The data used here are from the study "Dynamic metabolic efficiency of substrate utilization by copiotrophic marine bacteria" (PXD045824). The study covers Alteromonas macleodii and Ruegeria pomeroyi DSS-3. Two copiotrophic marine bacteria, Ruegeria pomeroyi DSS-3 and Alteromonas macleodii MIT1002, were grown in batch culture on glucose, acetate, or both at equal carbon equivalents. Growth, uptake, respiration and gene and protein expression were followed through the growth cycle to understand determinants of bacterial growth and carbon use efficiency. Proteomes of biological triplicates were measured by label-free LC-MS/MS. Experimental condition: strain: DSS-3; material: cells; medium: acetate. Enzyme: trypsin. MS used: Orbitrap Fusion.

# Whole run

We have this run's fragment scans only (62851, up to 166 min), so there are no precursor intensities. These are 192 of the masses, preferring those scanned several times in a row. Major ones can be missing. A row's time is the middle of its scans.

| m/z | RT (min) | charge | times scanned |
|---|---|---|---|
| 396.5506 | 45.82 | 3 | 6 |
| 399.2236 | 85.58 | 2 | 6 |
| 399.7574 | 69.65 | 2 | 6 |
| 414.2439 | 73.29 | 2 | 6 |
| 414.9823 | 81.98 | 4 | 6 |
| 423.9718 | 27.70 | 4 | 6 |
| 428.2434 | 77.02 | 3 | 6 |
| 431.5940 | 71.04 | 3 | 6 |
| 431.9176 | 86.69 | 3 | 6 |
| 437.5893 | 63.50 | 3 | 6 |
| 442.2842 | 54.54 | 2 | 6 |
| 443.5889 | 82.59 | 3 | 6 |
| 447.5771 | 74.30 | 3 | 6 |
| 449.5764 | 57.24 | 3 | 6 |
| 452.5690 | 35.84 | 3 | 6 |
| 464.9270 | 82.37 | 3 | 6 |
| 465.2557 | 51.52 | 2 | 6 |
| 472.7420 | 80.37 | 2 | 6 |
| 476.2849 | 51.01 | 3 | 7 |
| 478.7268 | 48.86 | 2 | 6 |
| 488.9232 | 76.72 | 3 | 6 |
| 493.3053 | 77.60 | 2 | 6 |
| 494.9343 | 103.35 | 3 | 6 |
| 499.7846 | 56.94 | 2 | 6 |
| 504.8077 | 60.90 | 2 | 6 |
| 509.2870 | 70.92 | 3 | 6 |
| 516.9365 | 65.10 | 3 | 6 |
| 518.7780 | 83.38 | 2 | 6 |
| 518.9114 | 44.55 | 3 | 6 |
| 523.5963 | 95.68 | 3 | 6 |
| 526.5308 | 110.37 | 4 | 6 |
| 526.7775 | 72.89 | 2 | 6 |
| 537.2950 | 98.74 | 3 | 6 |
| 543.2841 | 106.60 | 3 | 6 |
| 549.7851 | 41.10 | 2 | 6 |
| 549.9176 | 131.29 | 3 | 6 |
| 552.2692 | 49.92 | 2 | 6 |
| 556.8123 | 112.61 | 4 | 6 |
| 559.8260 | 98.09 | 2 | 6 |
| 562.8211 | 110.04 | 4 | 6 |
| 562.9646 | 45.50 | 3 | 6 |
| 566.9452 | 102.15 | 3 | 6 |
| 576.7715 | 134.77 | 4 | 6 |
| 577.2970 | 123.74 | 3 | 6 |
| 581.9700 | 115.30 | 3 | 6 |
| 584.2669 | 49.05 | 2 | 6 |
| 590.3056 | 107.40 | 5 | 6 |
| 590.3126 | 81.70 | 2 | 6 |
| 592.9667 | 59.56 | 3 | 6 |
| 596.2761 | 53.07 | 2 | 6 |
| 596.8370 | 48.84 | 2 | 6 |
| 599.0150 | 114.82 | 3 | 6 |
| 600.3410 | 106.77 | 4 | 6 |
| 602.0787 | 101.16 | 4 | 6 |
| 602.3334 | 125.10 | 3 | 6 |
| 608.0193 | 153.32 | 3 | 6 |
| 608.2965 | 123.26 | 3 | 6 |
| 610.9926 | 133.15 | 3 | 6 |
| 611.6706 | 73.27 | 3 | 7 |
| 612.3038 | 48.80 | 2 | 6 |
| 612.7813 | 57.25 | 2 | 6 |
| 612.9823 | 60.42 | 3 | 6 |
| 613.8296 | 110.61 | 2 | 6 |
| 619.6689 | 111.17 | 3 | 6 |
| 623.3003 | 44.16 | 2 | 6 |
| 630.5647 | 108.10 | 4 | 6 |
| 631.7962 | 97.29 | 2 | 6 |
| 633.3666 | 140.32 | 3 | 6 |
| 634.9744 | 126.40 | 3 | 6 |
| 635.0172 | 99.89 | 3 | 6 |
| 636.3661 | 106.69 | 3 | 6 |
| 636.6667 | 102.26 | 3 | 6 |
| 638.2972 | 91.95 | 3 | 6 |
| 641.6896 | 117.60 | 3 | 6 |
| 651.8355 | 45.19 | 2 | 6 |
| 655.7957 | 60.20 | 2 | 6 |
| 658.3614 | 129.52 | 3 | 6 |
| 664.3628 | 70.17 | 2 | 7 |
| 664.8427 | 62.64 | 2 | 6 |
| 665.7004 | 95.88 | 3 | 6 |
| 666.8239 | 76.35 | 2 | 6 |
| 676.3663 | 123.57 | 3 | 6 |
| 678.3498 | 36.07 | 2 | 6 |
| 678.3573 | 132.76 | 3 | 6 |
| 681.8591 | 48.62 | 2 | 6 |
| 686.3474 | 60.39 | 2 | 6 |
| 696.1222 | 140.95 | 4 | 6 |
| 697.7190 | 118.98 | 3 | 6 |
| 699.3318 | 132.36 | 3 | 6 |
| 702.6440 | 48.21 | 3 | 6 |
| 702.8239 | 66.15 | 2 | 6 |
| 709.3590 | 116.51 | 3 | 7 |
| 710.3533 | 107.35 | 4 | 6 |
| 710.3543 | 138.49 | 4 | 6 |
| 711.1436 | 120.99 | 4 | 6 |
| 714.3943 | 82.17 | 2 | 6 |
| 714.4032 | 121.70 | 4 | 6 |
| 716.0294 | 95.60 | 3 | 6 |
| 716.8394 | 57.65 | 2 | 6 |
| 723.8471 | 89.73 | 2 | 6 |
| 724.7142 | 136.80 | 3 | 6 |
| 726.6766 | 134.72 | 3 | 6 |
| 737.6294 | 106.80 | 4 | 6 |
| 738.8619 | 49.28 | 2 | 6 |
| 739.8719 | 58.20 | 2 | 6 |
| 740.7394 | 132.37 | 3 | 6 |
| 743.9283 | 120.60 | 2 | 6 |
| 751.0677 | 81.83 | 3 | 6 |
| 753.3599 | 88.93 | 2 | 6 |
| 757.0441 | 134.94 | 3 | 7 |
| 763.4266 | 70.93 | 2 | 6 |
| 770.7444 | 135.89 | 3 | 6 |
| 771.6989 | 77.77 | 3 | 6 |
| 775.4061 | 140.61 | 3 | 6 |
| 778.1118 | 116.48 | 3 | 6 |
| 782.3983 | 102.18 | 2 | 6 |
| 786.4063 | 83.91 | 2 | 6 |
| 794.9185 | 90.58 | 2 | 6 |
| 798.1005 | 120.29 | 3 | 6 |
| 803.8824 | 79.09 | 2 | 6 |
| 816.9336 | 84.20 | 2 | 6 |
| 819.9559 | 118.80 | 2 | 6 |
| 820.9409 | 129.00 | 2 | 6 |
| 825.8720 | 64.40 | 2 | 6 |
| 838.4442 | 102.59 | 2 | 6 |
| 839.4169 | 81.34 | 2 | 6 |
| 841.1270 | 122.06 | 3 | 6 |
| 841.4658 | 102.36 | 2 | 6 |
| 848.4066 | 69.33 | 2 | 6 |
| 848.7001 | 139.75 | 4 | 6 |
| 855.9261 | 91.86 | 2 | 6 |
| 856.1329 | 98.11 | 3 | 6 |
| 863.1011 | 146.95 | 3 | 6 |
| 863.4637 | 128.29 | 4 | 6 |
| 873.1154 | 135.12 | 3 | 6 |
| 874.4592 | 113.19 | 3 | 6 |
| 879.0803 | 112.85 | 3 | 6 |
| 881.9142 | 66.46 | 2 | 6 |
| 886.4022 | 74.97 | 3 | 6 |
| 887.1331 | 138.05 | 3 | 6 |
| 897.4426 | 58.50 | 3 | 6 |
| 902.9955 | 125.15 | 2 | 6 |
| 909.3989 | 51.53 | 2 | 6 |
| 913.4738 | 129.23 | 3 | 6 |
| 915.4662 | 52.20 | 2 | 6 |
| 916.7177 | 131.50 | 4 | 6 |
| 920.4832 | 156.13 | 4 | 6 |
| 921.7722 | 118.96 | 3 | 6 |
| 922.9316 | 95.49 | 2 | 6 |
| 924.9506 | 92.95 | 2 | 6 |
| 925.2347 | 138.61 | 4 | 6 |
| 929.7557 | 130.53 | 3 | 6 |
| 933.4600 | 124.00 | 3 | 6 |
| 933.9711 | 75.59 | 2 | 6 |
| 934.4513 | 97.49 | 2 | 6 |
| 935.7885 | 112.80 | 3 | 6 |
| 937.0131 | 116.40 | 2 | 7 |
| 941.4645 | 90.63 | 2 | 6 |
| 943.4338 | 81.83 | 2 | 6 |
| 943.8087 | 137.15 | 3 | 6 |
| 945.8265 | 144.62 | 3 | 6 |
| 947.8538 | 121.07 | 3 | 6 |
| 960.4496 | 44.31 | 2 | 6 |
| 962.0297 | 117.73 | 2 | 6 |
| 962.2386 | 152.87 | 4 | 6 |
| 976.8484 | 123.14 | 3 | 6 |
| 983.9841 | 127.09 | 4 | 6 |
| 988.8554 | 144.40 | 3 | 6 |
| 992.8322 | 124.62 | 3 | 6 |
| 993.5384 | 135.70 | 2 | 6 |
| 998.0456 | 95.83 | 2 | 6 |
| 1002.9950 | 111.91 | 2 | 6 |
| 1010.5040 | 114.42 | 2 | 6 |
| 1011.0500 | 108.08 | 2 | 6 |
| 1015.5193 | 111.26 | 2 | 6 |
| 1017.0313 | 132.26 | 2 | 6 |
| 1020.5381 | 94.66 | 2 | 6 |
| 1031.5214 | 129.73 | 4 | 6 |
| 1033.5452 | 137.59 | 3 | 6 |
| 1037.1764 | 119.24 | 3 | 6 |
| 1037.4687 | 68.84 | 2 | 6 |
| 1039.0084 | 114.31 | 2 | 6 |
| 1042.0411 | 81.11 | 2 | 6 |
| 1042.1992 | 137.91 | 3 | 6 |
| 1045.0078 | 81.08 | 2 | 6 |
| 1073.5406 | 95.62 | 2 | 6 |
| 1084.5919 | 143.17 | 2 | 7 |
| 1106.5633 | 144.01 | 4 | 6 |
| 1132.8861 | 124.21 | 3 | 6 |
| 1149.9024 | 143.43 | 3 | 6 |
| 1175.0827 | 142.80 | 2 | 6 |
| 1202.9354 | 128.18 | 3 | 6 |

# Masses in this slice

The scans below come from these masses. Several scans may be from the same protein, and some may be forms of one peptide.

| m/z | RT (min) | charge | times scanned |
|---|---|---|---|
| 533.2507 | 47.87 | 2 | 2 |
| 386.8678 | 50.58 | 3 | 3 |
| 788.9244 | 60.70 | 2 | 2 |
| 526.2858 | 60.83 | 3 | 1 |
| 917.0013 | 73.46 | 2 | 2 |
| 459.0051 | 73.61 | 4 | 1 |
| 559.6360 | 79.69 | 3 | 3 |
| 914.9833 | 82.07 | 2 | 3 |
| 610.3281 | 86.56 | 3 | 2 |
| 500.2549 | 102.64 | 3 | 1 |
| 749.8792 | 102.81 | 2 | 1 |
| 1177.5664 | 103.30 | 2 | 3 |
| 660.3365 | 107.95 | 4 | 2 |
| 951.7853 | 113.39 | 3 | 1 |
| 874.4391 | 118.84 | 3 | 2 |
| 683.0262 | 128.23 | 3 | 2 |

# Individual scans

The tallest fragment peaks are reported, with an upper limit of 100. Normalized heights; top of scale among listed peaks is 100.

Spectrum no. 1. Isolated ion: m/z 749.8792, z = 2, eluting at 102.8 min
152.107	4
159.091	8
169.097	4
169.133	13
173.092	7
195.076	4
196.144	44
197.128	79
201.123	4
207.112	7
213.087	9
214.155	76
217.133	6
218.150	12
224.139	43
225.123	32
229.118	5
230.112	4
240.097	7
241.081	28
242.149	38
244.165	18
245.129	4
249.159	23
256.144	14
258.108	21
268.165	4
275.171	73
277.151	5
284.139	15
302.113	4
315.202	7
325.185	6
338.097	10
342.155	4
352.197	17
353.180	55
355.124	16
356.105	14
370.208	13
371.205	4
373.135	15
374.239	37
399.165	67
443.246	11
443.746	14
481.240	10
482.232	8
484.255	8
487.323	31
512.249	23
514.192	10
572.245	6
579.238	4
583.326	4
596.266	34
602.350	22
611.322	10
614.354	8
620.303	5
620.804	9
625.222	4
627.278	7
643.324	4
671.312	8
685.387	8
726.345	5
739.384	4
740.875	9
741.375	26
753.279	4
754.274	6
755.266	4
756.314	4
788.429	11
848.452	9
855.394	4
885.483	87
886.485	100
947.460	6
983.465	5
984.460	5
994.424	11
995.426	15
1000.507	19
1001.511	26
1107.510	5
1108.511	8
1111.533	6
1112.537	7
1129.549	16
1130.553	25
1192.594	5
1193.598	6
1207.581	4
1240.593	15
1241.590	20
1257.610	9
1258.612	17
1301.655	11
Labelled peaks: 218.15 y2 +AK; 275.17 y3 +G; 374.24 y4 +V; 487.32 y5 +L; 602.35 y6 +D; 788.43 y7 +W; 885.48 y8 +P; 443.25 y8 2+; 1000.51 y9 +D; 1129.55 y10 +E; 1257.61 y11 +Q; 242.15 b2 +QL; 370.21 b3 +Q; 201.12 y2-NH3; 1111.53 y10-H2O; 1240.59 y11-NH3; 620.30 y11-H2O 2+; 224.14 b2-H2O; 225.12 b2-NH3; 352.20 b3-H2O; 353.18 b3-NH3; 481.24 b4-H2O; 596.27 b5-H2O; 994.42 b8-H2O; 1107.51 b9-H2O; 214.16 a2; 740.88 parent-H2O 2+; 213.09 internal DP; 229.12 internal DL; 230.11 internal QE-CO; 240.10 internal QE-H2O; 256.14 internal PW-CO; 258.11 internal QE; 284.14 internal PW; 302.11 internal WD; 355.12 internal QED-H2O; 373.14 internal QED; 399.17 internal DPW; 512.25 internal PWDL; 514.19 internal DPWD; 611.32 internal PWDLV; 159.09 imm. W; 1112.54 y10-H2O M+1; 1241.59 y11-NH3 M+1
Match: QLQEDPWDLVGAK
Confidence: 0.99
Probable second peptide in the scan: LYTEGFHVPAGEVYAAVEAPK (3+), giving 244.17 y2; 315.20 y3; 614.35 y6; 685.39 y7; 848.45 y8; 947.46 b8

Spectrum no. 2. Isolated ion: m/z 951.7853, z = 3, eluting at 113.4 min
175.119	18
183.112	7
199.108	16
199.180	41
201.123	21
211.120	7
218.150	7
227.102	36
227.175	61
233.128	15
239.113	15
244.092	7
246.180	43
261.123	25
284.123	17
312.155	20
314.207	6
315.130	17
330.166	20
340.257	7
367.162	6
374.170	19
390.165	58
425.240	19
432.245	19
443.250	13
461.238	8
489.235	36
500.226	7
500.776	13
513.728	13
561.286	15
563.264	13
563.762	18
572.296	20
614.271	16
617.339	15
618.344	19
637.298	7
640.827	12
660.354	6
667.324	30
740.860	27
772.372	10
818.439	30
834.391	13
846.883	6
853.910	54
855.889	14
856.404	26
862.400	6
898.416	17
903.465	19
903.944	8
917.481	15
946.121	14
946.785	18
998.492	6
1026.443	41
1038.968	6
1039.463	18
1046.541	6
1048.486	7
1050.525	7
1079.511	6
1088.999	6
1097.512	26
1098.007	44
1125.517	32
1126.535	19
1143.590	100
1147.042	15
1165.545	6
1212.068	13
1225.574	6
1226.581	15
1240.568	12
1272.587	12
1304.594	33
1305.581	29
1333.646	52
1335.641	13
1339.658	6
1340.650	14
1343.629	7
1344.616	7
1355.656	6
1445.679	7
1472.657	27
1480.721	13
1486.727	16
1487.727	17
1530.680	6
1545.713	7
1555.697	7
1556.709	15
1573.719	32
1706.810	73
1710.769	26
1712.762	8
Labelled peaks: 246.18 y2 +VK; 432.25 y4 +GE; 561.29 y5 +E; 660.35 y6 +V; 917.48 y9 +GTV; 1046.54 y10 +E; 1143.59 y11 +P; 572.30 y11 2+; 640.83 y12 2+ +H; 500.23 b4; 614.27 b5 +N; 1026.44 b8 +PWE; 513.73 b8 2+; 1125.52 b9 +V; 563.26 b9 2+; 1272.59 b10 +F; 1343.63 b11 +A; 1472.66 b12 +E; 1573.72 b13 +T; 1710.77 b14 +H; 855.89 b14 2+; 1097.51 b19 2+; 1147.04 b20 2+ +V; 1304.59 b23 2+ +EGE; 856.40 y16-NH3 2+; 1555.70 b13-H2O; 1556.71 b13-NH3; 846.88 b14-H2O 2+; 1038.97 b18-H2O 2+; 1039.46 b18-NH3 2+; 1089.00 b19-NH3 2+; 1545.71 a13; 946.12 parent-NH3 3+; 284.12 internal PEG; 563.76 b9 2+ M+1; 1098.01 b19 2+ M+1
Match: (pyro)-QTMRNPWEVFAETHPEGTVVEGEVK
Confidence: 0.99

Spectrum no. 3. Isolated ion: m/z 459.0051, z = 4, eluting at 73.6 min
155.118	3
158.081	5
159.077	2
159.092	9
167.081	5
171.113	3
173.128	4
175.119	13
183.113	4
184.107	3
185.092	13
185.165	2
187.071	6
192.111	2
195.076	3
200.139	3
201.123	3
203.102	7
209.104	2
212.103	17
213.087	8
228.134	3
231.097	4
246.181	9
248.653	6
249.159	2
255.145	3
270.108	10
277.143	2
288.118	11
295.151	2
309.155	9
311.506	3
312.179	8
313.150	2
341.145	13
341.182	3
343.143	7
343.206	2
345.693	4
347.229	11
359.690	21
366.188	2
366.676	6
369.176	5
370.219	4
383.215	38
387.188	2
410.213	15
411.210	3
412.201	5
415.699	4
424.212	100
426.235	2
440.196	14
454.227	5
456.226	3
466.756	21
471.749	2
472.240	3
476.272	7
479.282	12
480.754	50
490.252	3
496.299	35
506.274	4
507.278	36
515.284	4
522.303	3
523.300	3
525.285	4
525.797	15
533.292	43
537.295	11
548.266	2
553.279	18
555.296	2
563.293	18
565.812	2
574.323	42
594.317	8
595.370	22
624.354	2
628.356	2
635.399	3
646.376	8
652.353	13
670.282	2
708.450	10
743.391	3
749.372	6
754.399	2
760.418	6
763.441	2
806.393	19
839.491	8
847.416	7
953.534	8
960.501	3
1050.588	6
Labelled peaks: 246.18 y2 +VK; 347.23 y3 +T; 476.27 y4 +E; 533.29 y5 +G; 646.38 y6 +I; 760.42 y7 +N; 370.22 b3 +RVN; 507.28 b4 +H; 359.69 b6 2+ +PN; 847.42 b7 +E; 424.21 b7 2+; 960.50 b8 +I; 480.75 b8 2+; 537.30 b9 2+ +L; 594.32 b10 2+ +N; 515.28 y5-H2O; 743.39 y7-NH3; 490.25 b4-NH3; 415.70 b7-NH3 2+; 471.75 b8-H2O 2+; 472.24 b8-NH3 2+; 479.28 a4; 270.11 internal GET-H2O; 288.12 internal GET; 341.15 internal PNE; 387.19 internal GETV; 454.23 internal PNEI
Match: RVNHPNEILNIGETVK
Confidence: 0.99

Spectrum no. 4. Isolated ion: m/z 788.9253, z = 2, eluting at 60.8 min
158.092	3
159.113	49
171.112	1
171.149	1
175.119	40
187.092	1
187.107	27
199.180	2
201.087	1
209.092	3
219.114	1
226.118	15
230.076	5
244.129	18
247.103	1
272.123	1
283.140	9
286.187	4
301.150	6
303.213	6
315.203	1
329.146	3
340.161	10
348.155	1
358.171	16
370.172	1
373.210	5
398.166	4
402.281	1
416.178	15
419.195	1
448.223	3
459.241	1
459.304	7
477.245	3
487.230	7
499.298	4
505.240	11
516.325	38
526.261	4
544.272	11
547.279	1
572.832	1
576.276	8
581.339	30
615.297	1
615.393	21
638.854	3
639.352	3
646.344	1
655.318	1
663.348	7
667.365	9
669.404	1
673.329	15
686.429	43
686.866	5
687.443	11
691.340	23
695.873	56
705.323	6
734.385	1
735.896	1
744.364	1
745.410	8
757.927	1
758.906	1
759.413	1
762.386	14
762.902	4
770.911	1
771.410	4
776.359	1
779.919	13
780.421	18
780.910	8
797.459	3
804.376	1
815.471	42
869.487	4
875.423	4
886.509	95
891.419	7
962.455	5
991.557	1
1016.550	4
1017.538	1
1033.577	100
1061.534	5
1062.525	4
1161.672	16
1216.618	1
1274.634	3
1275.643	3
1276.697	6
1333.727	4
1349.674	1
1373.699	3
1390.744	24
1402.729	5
Labelled peaks: 175.12 y1 +R; 303.21 y2 +K; 402.28 y3 +V; 459.30 y4 +G; 516.33 y5 +G; 615.39 y6 +V; 686.43 y7 +A; 815.47 y8 +E; 886.51 y9 +A; 1033.58 y10 +F; 1161.67 y11 +K; 581.34 y11 2+; 1276.70 y12 +D; 638.85 y12 2+; 1333.73 y13 +G; 667.37 y13 2+; 1390.74 y14 +G; 695.87 y14 2+; 745.41 y15 2+ +V; 187.11 b2 +SV; 244.13 b3 +G; 301.15 b4 +G; 416.18 b5 +D; 544.27 b6 +K; 691.34 b7 +F; 891.42 b9 +AE; 962.46 b10 +A; 1274.63 b14; 1402.73 b15 +K; 158.09 y1-NH3; 286.19 y2-NH3; 499.30 y5-NH3; 669.40 y7-NH3; 797.46 y8-H2O; 869.49 y9-NH3; 1016.55 y10-NH3; 572.83 y11-NH3 2+; 686.87 y14-H2O 2+; 226.12 b3-H2O; 283.14 b4-H2O; 398.17 b5-H2O; 526.26 b6-H2O; 673.33 b7-H2O; 744.36 b8-H2O; 159.11 a2; 663.35 a7; 779.92 parent-H2O 2+; 171.11 internal AV; 201.09 internal AE; 219.11 internal FA; 230.08 internal GGD; 272.12 internal AEA; 329.15 internal VGGD; 348.16 internal FAE; 358.17 internal GGDK; 419.20 internal FAEA; 639.35 y12 2+ M+1; 780.42 parent-H2O 2+ M+1; 1275.64 b14 M+1
Match: SVGGDKFAEAVGGVKR
Confidence: 0.99

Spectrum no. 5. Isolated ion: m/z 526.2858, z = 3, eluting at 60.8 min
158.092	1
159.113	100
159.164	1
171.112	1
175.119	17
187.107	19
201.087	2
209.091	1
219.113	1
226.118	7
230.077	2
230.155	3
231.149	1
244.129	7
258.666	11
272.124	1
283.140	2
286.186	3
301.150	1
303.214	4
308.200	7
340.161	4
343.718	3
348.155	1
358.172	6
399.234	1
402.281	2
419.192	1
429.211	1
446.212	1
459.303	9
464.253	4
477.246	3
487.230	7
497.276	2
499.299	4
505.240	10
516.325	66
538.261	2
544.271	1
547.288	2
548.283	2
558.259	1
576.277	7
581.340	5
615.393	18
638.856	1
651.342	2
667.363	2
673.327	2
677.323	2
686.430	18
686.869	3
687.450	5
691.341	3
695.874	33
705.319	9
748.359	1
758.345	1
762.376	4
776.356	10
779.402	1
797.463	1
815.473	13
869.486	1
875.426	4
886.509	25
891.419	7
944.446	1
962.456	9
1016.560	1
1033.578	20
The same neutral mass as scan 4, in a different charge state and at about the same time. The peaks in common include scan 4's y7, y8, y9, y10, y11 2+, y12 2+, y13 2+ and y14 2+.
Labelled peaks: 175.12 y1 +R; 303.21 y2 +K; 402.28 y3 +V; 459.30 y4 +G; 230.16 y4 2+; 516.33 y5 +G; 258.67 y5 2+; 615.39 y6 +V; 308.20 y6 2+; 686.43 y7 +A; 343.72 y7 2+; 815.47 y8 +E; 886.51 y9 +A; 1033.58 y10 +F; 581.34 y11 2+ +K; 638.86 y12 2+ +D; 667.36 y13 2+ +G; 695.87 y14 2+ +G; 464.25 y14 3+; 497.28 y15 3+ +V; 187.11 b2 +SV; 244.13 b3 +G; 301.15 b4 +G; 544.27 b6 +DK; 691.34 b7 +F; 762.38 b8 +A; 891.42 b9 +E; 446.21 b9 2+; 962.46 b10 +A; 158.09 y1-NH3; 286.19 y2-NH3; 499.30 y5-NH3; 797.46 y8-H2O; 399.23 y8-H2O 2+; 869.49 y9-NH3; 1016.56 y10-NH3; 686.87 y14-H2O 2+; 226.12 b3-H2O; 283.14 b4-H2O; 673.33 b7-H2O; 944.45 b10-H2O; 159.11 a2; 171.11 internal AV; 201.09 internal AE; 219.11 internal FA; 230.08 internal GGD; 272.12 internal AEA; 348.16 internal FAE; 358.17 internal GGDK; 419.19 internal FAEA
Match: SVGGDKFAEAVGGVKR
Confidence: 0.99

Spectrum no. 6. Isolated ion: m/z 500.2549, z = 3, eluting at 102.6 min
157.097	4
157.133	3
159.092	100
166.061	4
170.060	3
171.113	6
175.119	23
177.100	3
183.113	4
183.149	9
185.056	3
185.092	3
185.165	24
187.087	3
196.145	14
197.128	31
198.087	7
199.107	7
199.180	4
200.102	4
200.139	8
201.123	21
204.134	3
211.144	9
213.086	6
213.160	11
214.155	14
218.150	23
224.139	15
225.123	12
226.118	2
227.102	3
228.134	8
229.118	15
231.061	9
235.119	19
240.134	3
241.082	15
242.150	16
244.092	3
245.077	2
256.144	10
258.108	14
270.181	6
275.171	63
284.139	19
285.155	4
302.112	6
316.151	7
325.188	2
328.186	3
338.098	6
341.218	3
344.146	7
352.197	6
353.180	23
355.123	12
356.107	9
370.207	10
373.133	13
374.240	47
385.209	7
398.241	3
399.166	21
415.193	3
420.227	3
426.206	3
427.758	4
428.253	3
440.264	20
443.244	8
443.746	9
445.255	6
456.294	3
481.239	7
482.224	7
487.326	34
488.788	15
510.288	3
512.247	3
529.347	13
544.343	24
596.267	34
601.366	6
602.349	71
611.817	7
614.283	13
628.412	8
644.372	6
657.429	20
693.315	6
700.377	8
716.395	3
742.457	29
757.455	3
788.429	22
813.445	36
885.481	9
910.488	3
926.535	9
The same neutral mass as scan 1, in a different charge state and at about the same time. Recurring here: that scan's y2, y3, y4, y5, y6, y7, y8 and y8 2+.
Labelled peaks: 218.15 y2 +AK; 275.17 y3 +G; 374.24 y4 +V; 487.33 y5 +L; 602.35 y6 +D; 788.43 y7 +W; 885.48 y8 +P; 443.24 y8 2+; 242.15 b2 +QL; 370.21 b3 +Q; 614.28 b5 +ED; 200.14 y2-H2O; 201.12 y2-NH3; 224.14 b2-H2O; 225.12 b2-NH3; 352.20 b3-H2O; 353.18 b3-NH3; 481.24 b4-H2O; 482.22 b4-NH3; 596.27 b5-H2O; 693.32 b6-H2O; 214.16 a2; 157.10 internal VG; 185.09 internal DP-CO; 185.17 internal LV-CO; 213.09 internal DP; 213.16 internal LV; 228.13 internal VGA; 229.12 internal DL; 245.08 internal ED; 256.14 internal PW-CO; 258.11 internal QE; 270.18 internal LVG; 284.14 internal PW; 302.11 internal WD; 328.19 internal DLV; 341.22 internal LVGA; 355.12 internal QED-H2O; 373.13 internal QED; 385.21 internal DLVG; 399.17 internal DPW; 512.25 internal PWDL; 159.09 imm. W
Match: QLQEDPWDLVGAK
Confidence: 0.99

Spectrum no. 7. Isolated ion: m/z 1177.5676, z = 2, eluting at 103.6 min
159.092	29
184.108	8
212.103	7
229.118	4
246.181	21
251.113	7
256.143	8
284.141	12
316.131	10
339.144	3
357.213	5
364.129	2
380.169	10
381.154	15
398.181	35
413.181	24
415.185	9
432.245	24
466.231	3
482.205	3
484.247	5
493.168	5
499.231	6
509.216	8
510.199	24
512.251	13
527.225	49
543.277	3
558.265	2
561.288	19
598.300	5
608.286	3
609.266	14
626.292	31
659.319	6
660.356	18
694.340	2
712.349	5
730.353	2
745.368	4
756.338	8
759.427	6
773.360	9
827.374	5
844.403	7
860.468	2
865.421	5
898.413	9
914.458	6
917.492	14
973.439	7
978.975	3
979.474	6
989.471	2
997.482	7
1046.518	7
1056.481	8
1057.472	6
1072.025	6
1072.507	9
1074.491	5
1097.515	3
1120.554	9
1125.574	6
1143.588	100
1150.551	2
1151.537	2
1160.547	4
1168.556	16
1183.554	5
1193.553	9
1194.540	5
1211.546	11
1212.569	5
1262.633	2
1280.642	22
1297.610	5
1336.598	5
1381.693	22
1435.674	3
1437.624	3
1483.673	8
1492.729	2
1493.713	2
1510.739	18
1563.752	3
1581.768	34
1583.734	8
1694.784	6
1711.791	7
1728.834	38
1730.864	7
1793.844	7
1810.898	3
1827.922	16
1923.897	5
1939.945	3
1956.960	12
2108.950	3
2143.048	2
Against scan 2, this peptide measures about 499.21 Da lighter. Recurring here: scan 2's y2, y4, y5, y6, y9 and y11. Shifted by that mass: scan 2's b8 to 527.23 (b4 here), b9 to 626.29 (b5 here), b10 to 773.36 (b6 here), b11 to 844.40 (b7 here), b12 to 973.44 (b8 here).
Labelled peaks: 246.18 y2 +VK; 432.25 y4 +GE; 561.29 y5 +E; 660.36 y6 +V; 759.43 y7 +V; 860.47 y8 +T; 917.49 y9 +G; 1143.59 y11 +PE; 1280.64 y12 +H; 1381.69 y13 +T; 1510.74 y14 +E; 1581.77 y15 +A; 1728.83 y16 +F; 1827.92 y17 +V; 914.46 y17 2+; 1956.96 y18 +E; 978.98 y18 2+; 2143.05 y19 +W; 1072.03 y19 2+; 1120.55 y20 2+ +P; 212.10 b2 +NP; 398.18 b3 +W; 527.23 b4 +E; 626.29 b5 +V; 773.36 b6 +F; 844.40 b7 +A; 973.44 b8 +E; 1074.49 b9 +T; 1211.55 b10 +H; 1694.78 b15; 1793.84 b16 +V; 2108.95 b19 +EGE; 357.21 y3-H2O; 543.28 y5-H2O; 1125.57 y11-H2O; 1262.63 y12-H2O; 1492.73 y14-H2O; 1493.71 y14-NH3; 1563.75 y15-H2O; 1810.90 y17-NH3; 1939.95 y18-NH3; 380.17 b3-H2O; 381.15 b3-NH3; 509.22 b4-H2O; 510.20 b4-NH3; 608.29 b5-H2O; 609.27 b5-NH3; 756.34 b6-NH3; 827.37 b7-NH3; 1056.48 b9-H2O; 1057.47 b9-NH3; 184.11 a2; 499.23 a4; 598.30 a5; 745.37 a6; 1183.55 a10; 1168.56 parent-H2O 2+; 229.12 internal EV; 256.14 internal PW-CO; 284.14 internal PW; 316.13 internal WE; 413.18 internal PWE; 415.19 internal VEGE; 512.25 internal PWEV; 659.32 internal PWEVF; 730.35 internal PWEVFA; 159.09 imm. W; 979.47 y18 2+ M+1
Match: NPWEVFAETHPEGTVVEGEVK
Confidence: 0.99

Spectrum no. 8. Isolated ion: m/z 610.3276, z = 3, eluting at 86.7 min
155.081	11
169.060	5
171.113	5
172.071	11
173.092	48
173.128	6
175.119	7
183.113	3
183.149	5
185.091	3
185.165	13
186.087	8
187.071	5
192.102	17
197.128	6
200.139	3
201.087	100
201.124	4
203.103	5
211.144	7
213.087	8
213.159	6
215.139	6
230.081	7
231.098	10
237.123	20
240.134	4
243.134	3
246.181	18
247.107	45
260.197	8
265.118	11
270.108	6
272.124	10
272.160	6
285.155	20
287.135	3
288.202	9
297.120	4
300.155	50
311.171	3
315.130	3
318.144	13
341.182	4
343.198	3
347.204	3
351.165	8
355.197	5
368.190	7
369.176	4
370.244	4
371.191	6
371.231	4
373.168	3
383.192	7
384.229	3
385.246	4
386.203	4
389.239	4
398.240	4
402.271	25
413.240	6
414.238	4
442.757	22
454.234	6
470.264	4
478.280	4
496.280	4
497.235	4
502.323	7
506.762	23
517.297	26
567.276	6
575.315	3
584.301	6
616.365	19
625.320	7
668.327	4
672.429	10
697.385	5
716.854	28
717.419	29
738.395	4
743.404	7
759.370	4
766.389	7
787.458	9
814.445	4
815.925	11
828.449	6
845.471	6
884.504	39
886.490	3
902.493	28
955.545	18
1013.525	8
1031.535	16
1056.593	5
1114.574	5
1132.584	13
Labelled peaks: 246.18 y2 +VK; 173.13 y3 2+ +V; 402.27 y4 +G; 517.30 y5 +D; 616.37 y6 +V; 717.42 y7 +T; 845.47 y8 +Q; 902.49 y9 +G; 1031.54 y10 +E; 1132.58 y11 +T; 201.09 b2 +AE; 300.16 b3 +V; 413.24 b4 +I; 470.26 b5 +G; 584.30 b6 +N; 697.39 b7 +L; 385.25 y4-NH3; 828.45 y8-NH3; 414.24 y8-H2O 2+; 1013.53 y10-H2O; 1114.57 y11-H2O; 567.28 b6-NH3; 173.09 a2; 272.16 a3; 169.06 internal EG-H2O; 171.11 internal IG; 172.07 internal GN; 183.11 internal TV-H2O; 185.17 internal VI-CO; 186.09 internal GQ; 187.07 internal EG; 197.13 internal LT-H2O; 201.12 internal TV; 203.10 internal TE-CO; 213.09 internal TE-H2O; 213.16 internal VI; 215.14 internal LT; 231.10 internal TE; 272.12 internal VDG; 285.16 internal IGN; 287.14 internal GQT; 297.12 internal EGQ-H2O; 315.13 internal EGQ; 371.19 internal VDGV; 386.20 internal GNLT; 398.24 internal IGNL
Match: AEVIGNLTEGQTVDGVVK
Confidence: 0.99

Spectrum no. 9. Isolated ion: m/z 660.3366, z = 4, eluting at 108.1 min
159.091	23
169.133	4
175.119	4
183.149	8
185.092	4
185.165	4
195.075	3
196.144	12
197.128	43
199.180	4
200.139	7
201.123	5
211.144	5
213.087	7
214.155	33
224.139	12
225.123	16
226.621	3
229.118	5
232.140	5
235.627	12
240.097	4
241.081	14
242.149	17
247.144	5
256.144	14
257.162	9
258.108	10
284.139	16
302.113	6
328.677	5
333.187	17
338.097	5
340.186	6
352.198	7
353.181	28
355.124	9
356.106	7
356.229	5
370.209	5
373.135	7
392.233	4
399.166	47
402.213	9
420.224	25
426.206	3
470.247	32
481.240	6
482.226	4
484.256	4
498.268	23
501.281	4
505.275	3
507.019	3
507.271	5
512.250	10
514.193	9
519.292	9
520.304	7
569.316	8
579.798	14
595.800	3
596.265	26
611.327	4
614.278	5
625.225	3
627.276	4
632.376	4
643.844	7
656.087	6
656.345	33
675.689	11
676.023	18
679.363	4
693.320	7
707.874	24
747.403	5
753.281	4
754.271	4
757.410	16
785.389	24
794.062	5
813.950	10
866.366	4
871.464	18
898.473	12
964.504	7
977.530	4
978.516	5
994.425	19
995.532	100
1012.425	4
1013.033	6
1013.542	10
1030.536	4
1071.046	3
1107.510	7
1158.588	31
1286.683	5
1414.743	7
Against scan 1, the neutral mass is about 1139.57 Da heavier. Recurring here: that scan's b2 and b3. Moved by the same mass, divided by the ion's charge: scan 1's y3 to 1414.74 (y13 here), y8 2+ to 1013.03 (y18 2+ here).
Labelled peaks: 175.12 y1 +R; 232.14 y2 +G; 333.19 y3 +T; 470.25 y4 +H; 235.63 y4 2+; 569.32 y5 +V; 656.35 y6 +S; 328.68 y6 2+; 785.39 y7 +E; 898.47 y8 +L; 995.53 y9 +P; 498.27 y9 2+; 1158.59 y10 +Y; 579.80 y10 2+; 1286.68 y11 +K; 643.84 y11 2+; 679.36 y12 2+ +A; 1414.74 y13 +G; 707.87 y13 2+; 757.41 y14 2+ +V; 505.28 y14 3+; 813.95 y15 2+ +L; 871.46 y16 2+ +D; 964.50 y17 2+ +W; 1013.03 y18 2+ +P; 675.69 y18 3+; 242.15 b2 +QL; 370.21 b3 +Q; 614.28 b5 +ED; 226.62 y4-H2O 2+; 224.14 b2-H2O; 225.12 b2-NH3; 352.20 b3-H2O; 353.18 b3-NH3; 481.24 b4-H2O; 482.23 b4-NH3; 596.27 b5-H2O; 693.32 b6-H2O; 994.43 b8-H2O; 1107.51 b9-H2O; 214.16 a2; 183.15 internal PL-CO; 185.09 internal DP-CO; 200.14 internal AK; 201.12 internal DL-CO; 211.14 internal PL; 213.09 internal DP; 229.12 internal DL; 240.10 internal QE-H2O; 256.14 internal PW-CO; 257.16 internal GAK; 258.11 internal QE; 284.14 internal PW; 302.11 internal WD; 340.19 internal PLE; 355.12 internal QED-H2O; 356.23 internal VGAK; 373.14 internal QED; 399.17 internal DPW; 420.22 internal GAKY; 512.25 internal PWDL; 514.19 internal DPWD; 159.09 imm. W; 676.02 y18 3+ M+1; 1013.54 y18 2+ M+1
Match: QLQEDPWDLVGAKYPLESVHTGR
Confidence: 0.99

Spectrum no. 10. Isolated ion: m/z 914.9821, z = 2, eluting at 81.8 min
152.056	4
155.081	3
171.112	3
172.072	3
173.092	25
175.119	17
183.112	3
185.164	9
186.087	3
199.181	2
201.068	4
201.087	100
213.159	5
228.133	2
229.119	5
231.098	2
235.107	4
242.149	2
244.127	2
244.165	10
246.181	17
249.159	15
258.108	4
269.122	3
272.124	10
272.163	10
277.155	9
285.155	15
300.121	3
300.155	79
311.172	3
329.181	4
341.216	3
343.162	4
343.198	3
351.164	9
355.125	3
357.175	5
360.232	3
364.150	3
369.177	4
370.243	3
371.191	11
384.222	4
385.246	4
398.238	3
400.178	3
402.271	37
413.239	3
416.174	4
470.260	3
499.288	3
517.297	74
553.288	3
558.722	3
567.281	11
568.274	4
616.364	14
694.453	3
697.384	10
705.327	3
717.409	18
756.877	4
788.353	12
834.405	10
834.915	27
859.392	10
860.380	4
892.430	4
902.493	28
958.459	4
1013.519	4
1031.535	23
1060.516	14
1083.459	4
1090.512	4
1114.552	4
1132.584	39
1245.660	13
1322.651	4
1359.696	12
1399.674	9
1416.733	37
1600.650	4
The same neutral mass as scan 8, at another charge, but 5 min earlier. Recurring here: that scan's y2, y4, y5, y6, y7, y9, y10 and y11.
Labelled peaks: 246.18 y2 +VK; 402.27 y4 +GV; 517.30 y5 +D; 616.36 y6 +V; 717.41 y7 +T; 902.49 y9 +GQ; 1031.54 y10 +E; 1132.58 y11 +T; 1245.66 y12 +L; 1416.73 y14 +GN; 201.09 b2 +AE; 300.16 b3 +V; 413.24 b4 +I; 470.26 b5 +G; 697.38 b7 +NL; 385.25 y4-NH3; 499.29 y5-H2O; 1013.52 y10-H2O; 567.28 b6-NH3; 173.09 a2; 272.16 a3; 171.11 internal IG; 172.07 internal GN; 185.16 internal VI-CO; 186.09 internal GQ; 213.16 internal VI; 228.13 internal NL; 229.12 internal EV; 231.10 internal TE; 272.12 internal VDG; 285.16 internal IGN; 311.17 internal NLT-H2O; 329.18 internal NLT; 371.19 internal VDGV; 384.22 internal VIGN; 398.24 internal IGNL; 416.17 internal TEGQ
Match: AEVIGNLTEGQTVDGVVK
Confidence: 0.99

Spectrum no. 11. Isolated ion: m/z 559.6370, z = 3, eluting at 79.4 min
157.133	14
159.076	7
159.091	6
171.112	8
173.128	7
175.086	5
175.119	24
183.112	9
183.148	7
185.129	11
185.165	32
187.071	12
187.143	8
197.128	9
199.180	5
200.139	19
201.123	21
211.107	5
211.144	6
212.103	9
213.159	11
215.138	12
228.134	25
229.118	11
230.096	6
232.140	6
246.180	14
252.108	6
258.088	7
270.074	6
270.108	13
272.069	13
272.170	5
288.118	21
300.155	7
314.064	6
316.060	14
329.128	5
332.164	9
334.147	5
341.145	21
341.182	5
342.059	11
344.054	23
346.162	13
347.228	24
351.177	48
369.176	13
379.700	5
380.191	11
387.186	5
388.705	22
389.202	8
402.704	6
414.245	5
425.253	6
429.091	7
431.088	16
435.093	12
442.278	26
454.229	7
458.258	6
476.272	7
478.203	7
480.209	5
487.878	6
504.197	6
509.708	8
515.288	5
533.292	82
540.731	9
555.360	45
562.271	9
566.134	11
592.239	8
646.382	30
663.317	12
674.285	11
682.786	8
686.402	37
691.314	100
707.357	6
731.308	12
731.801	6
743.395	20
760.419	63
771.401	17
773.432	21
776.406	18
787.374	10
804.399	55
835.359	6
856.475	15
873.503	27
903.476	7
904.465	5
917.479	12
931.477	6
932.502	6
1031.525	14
Against scan 3, the neutral mass is about 156.10 Da lighter. Shared peaks include that scan's y2, y3, y4, y5, y6 and y7. Moved by the same mass, divided by the ion's charge: that scan's b4 to 351.18 (b3 here), b7 to 691.31 (b6 here), b7 2+ to 346.16 (b6 2+ here), b8 to 804.40 (b7 here), b8 2+ to 402.70 (b7 2+ here).
Labelled peaks: 246.18 y2 +VK; 347.23 y3 +T; 476.27 y4 +E; 533.29 y5 +G; 646.38 y6 +I; 760.42 y7 +N; 873.50 y8 +L; 351.18 b3 +VNH; 562.27 b5 +PN; 691.31 b6 +E; 346.16 b6 2+; 804.40 b7 +I; 402.70 b7 2+; 917.48 b8 +L; 1031.53 b9 +N; 458.26 y4-H2O; 743.40 y7-NH3; 856.48 y8-NH3; 334.15 b3-NH3; 674.29 b6-NH3; 787.37 b7-NH3; 707.36 b13-H2O 2+; 663.32 a6; 776.41 a7; 159.08 internal GE-CO; 171.11 internal IG; 173.13 internal TV-CO; 183.11 internal TV-H2O; 187.07 internal GE; 200.14 internal LN-CO; 201.12 internal TV; 212.10 internal PN; 228.13 internal LN; 252.11 internal NH; 270.11 internal GET-H2O; 288.12 internal GET; 300.16 internal IGE; 341.15 internal PNE; 387.19 internal GETV; 454.23 internal PNEI; 478.20 internal HPNE
Match: VNHPNEILNIGETVK
Confidence: 0.99

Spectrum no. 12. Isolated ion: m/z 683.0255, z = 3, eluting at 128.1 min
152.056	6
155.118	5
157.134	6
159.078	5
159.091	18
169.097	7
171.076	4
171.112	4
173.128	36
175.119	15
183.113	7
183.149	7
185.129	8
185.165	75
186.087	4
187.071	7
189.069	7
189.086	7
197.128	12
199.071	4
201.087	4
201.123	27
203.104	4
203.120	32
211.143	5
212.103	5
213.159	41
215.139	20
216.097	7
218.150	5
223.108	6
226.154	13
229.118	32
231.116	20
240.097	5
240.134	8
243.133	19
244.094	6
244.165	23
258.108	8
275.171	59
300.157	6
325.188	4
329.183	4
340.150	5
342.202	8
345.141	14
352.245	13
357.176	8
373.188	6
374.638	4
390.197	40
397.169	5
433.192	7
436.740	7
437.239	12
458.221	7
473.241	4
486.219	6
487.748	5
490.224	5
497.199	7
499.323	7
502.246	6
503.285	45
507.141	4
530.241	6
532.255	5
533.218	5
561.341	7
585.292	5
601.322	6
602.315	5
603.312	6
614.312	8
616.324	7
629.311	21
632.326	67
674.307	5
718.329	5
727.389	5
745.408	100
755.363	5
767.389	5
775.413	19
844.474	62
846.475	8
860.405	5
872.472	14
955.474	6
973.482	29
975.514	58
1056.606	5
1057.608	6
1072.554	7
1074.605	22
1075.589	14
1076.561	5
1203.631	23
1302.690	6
Labelled peaks: 218.15 y2 +AK; 275.17 y3 +G; 390.20 y4 +D; 503.29 y5 +I; 632.33 y6 +E; 745.41 y7 +L; 844.47 y8 +V; 975.51 y9 +M; 1203.63 y11 +EV; 602.32 y11 2+; 1302.69 y12 +V; 213.16 b2 +IV; 616.32 b6; 973.48 b9 +EVE; 1072.55 b10 +V; 201.12 y2-NH3; 614.31 y6-H2O; 727.39 y7-H2O; 955.47 b9-H2O; 185.17 a2; 171.08 internal ST-H2O; 189.09 internal ST; 203.12 internal VM-CO; 215.14 internal LE-CO; 216.10 internal SQ; 229.12 internal EV; 231.12 internal VM; 240.10 internal QE-H2O; 243.13 internal LE; 244.09 internal DGA; 258.11 internal QE; 342.20 internal VLE; 345.14 internal SQE; 357.18 internal QEV; 473.24 internal MVLE; 486.22 internal QEVE
Match: IVSTSQEVEVMVLEIDGAK
Confidence: 0.99

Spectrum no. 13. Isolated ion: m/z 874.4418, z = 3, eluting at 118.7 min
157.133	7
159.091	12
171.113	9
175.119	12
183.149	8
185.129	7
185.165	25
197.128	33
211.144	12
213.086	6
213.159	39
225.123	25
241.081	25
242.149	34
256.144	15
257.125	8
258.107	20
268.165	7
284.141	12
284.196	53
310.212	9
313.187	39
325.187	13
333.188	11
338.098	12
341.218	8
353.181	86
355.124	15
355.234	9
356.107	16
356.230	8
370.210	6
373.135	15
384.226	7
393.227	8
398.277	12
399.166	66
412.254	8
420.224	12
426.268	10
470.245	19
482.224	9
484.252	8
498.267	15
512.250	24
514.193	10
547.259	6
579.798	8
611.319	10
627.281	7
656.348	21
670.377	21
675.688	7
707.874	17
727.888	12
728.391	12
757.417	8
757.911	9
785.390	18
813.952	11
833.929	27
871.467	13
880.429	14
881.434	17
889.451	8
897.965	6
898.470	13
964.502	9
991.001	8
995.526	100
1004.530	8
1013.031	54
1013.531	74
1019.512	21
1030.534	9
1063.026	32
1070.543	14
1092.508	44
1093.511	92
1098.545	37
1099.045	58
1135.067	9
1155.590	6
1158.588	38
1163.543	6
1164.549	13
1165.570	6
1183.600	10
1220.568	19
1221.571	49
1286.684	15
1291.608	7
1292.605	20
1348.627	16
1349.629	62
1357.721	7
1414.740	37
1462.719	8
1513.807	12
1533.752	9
Relative to scan 9, this peptide measures about 17.01 Da lighter. Recurring here: scan 9's y10 2+, y11, y13, y13 2+, y15 2+, y16 2+, y17 2+ and y18 2+.
Labelled peaks: 175.12 y1 +R; 333.19 y3 +TG; 470.25 y4 +H; 656.35 y6 +SV; 785.39 y7 +E; 898.47 y8 +L; 995.53 y9 +P; 498.27 y9 2+; 1158.59 y10 +Y; 579.80 y10 2+; 1286.68 y11 +K; 1357.72 y12 +A; 1414.74 y13 +G; 707.87 y13 2+; 1513.81 y14 +V; 813.95 y15 2+ +L; 871.47 y16 2+ +D; 964.50 y17 2+ +W; 1013.03 y18 2+ +P; 1070.54 y19 2+ +D; 1135.07 y20 2+ +E; 225.12 b2 +(pyro)-QL; 353.18 b3 +Q; 482.22 b4 +E; 197.13 a2; 325.19 a3; 341.22 internal LVGA; 355.12 internal QED-H2O; 356.23 internal VGAK; 373.14 internal QED; 399.17 internal DPW; 420.22 internal GAKY; 512.25 internal PWDL; 514.19 internal DPWD; 611.32 internal PWDLV; 159.09 imm. W; 1013.53 y18 2+ M+1
Match: (pyro)-QLQEDPWDLVGAKYPLESVHTGR
Confidence: 0.90
Probable second peptide in the scan: LVALGAGAPDTWAEAFR (2+), giving 213.16 b2; 284.20 b3; 393.23 y3; 880.43 y7; 1092.51 y9; 1163.54 y10; 1220.57 y11; 1291.61 y12; 1348.63 y13

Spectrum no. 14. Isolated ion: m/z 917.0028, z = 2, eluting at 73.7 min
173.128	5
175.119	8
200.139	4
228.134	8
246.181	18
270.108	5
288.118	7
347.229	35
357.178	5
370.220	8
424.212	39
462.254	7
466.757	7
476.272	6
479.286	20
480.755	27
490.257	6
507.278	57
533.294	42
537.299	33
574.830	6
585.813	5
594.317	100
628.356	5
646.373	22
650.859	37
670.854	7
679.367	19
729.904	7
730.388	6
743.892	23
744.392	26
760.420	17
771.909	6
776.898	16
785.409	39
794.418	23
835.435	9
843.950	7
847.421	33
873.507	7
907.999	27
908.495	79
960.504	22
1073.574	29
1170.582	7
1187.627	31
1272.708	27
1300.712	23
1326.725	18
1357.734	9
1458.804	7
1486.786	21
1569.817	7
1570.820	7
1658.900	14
Same neutral mass as scan 3, at another charge and at about the same time. Shared peaks include scan 3's b9 2+, b10 2+, y2, y3, y4, y5, y6 and y7.
Labelled peaks: 246.18 y2 +VK; 347.23 y3 +T; 476.27 y4 +E; 533.29 y5 +G; 646.37 y6 +I; 760.42 y7 +N; 873.51 y8 +L; 1326.73 y12; 370.22 b3 +RVN; 507.28 b4 +H; 847.42 b7 +PNE; 960.50 b8 +I; 480.76 b8 2+; 1073.57 b9 +L; 537.30 b9 2+; 1187.63 b10 +N; 594.32 b10 2+; 1300.71 b11 +I; 650.86 b11 2+; 1357.73 b12 +G; 679.37 b12 2+; 1486.79 b13 +E; 743.89 b13 2+; 794.42 b14 2+ +T; 843.95 b15 2+ +V; 1658.90 y15-H2O; 490.26 b4-NH3; 670.85 b12-NH3 2+; 1569.82 b14-H2O; 785.41 b14-H2O 2+; 835.44 b15-NH3 2+; 479.29 a4; 908.00 parent-H2O 2+; 908.50 parent-NH3 2+; 200.14 internal LN-CO; 228.13 internal LN; 270.11 internal GET-H2O; 288.12 internal GET; 357.18 internal NEI; 744.39 b13 2+ M+1; 1570.82 b14-H2O M+1
Match: RVNHPNEILNIGETVK
Confidence: 0.99

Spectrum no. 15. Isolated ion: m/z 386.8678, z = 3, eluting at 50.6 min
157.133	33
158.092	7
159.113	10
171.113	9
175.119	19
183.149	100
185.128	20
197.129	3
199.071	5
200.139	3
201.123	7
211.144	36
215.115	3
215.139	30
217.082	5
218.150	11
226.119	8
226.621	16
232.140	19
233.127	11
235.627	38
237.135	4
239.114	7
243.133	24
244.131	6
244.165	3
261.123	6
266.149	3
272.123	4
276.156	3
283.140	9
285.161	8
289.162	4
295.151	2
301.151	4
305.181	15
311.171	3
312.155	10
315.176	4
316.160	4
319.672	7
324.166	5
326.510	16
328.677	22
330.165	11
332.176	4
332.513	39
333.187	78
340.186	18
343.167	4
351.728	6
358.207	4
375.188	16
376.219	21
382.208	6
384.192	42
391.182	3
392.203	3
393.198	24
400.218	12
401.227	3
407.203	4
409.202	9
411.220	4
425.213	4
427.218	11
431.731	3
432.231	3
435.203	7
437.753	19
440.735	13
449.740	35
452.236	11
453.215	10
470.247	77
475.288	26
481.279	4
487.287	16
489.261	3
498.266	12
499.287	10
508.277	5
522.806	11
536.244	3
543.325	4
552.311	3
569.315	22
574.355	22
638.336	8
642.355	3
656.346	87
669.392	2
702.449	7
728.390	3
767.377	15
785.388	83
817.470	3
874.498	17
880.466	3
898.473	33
Against scan 9, the neutral mass is about 1479.74 Da lighter. The peaks in common include scan 9's y4, y4 2+, y5, y6, y6 2+, y7, y8 and y9 2+.
Labelled peaks: 175.12 y1 +R; 232.14 y2 +G; 333.19 y3 +T; 470.25 y4 +H; 235.63 y4 2+; 569.32 y5 +V; 285.16 y5 2+; 656.35 y6 +S; 328.68 y6 2+; 785.39 y7 +E; 393.20 y7 2+; 898.47 y8 +L; 449.74 y8 2+; 498.27 y9 2+ +P; 332.51 y9 3+; 261.12 b2 +YP; 158.09 y1-NH3; 215.12 y2-NH3; 315.18 y3-H2O; 316.16 y3-NH3; 452.24 y4-H2O; 453.22 y4-NH3; 226.62 y4-H2O 2+; 276.16 y5-H2O 2+; 638.34 y6-H2O; 319.67 y6-H2O 2+; 767.38 y7-H2O; 384.19 y7-H2O 2+; 880.47 y8-H2O; 440.74 y8-H2O 2+; 489.26 y9-H2O 2+; 233.13 a2; 183.15 internal PL-CO; 199.07 internal ES-H2O; 211.14 internal PL; 215.14 internal LE-CO; 217.08 internal ES; 237.14 internal VH; 239.11 internal HT; 243.13 internal LE; 312.16 internal LES-H2O; 324.17 internal SVH; 330.17 internal LES; 340.19 internal PLE; 425.21 internal SVHT; 427.22 internal PLES
Match: YPLESVHTGR
Confidence: 0.99
Probable second peptide in the scan: LAVGDKVVASAK (3+), giving 185.13 b2; 218.15 y2; 305.18 y3; 376.22 y4; 475.29 y5; 574.36 y6; 702.45 y7; 874.50 y9

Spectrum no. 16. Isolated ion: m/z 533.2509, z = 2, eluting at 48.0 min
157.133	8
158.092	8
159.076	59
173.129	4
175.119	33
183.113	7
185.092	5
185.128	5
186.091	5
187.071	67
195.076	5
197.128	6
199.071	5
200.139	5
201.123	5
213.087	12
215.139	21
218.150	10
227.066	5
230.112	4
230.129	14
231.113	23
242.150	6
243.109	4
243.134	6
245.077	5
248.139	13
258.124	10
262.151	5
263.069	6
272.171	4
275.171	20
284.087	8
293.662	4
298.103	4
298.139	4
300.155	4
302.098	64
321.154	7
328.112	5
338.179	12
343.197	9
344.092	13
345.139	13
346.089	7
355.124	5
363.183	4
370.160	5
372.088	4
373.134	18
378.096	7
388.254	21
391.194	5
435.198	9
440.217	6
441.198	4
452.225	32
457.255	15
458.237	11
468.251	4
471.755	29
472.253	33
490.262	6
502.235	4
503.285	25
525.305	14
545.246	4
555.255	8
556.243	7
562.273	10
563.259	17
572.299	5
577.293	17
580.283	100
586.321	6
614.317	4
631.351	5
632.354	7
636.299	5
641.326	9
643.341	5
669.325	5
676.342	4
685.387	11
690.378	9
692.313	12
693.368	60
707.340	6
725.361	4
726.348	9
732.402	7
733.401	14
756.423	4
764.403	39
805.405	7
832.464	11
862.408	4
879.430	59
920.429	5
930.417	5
Labelled peaks: 175.12 y1 +R; 338.18 y2 +Y; 452.23 y3 +N; 580.28 y4 +Q; 693.37 y5 +I; 764.40 y6 +A; 879.43 y7 +D; 440.22 y7 2+; 187.07 b2 +GE; 302.10 b3 +D; 373.13 b4 +A; 158.09 y1-NH3; 321.15 y2-NH3; 435.20 y3-NH3; 562.27 y4-H2O; 563.26 y4-NH3; 676.34 y5-NH3; 862.41 y7-NH3; 284.09 b3-H2O; 355.12 b4-H2O; 159.08 a2; 345.14 a4; 157.13 internal AI-CO; 185.13 internal AI; 227.07 internal ED-H2O; 242.15 internal IQ; 243.11 internal QN; 245.08 internal ED; 300.16 internal DAI
Match: GEDAIQNYR
Confidence: 0.99
Probable second peptide in the scan: M(ox)DDLSVTDR (2+), giving 263.07 b2; 378.10 b3; 391.19 y3; 490.26 y4; 577.29 y5; 690.38 y6; 805.41 y7; 920.43 y8

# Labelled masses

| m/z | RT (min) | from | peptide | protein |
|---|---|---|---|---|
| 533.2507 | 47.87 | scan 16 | GEDAIQNYR | rpsA |
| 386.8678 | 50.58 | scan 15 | YPLESVHTGR | rpsA |
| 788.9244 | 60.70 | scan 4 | SVGGDKFAEAVGGVKR | rpsA |
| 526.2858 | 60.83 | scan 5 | SVGGDKFAEAVGGVKR | rpsA |
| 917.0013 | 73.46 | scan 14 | RVNHPNEILNIGETVK | rpsA |
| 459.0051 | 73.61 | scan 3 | RVNHPNEILNIGETVK | rpsA |
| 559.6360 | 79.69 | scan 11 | VNHPNEILNIGETVK | rpsA |
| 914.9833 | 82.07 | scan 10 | AEVIGNLTEGQTVDGVVK | rpsA |
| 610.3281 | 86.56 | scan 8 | AEVIGNLTEGQTVDGVVK | rpsA |
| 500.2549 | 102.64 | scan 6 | QLQEDPWDLVGAK | rpsA |
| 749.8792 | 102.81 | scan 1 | QLQEDPWDLVGAK | rpsA |
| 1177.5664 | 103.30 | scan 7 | NPWEVFAETHPEGTVVEGEVK | rpsA |
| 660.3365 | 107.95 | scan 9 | QLQEDPWDLVGAKYPLESVHTGR | rpsA |
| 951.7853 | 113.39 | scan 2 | (pyro)-QTMRNPWEVFAETHPEGTVVEGEVK | rpsA |
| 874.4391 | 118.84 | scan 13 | (pyro)-QLQEDPWDLVGAKYPLESVHTGR | rpsA |
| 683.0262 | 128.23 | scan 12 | IVSTSQEVEVMVLEIDGAK | rpsA |

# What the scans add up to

- Scans 1, 2, 3, 4, 5, 6, 7, 8, 9, 10, 11, 12, 13, 14, 15 and 16: 11 peptides of 30S ribosomal protein S1 (rpsA, Q5LVA0). These scans cover residues 187-204, 231-246, 265-287, 325-343, 352-376, 406-414 and 439-454 of its 558 residues.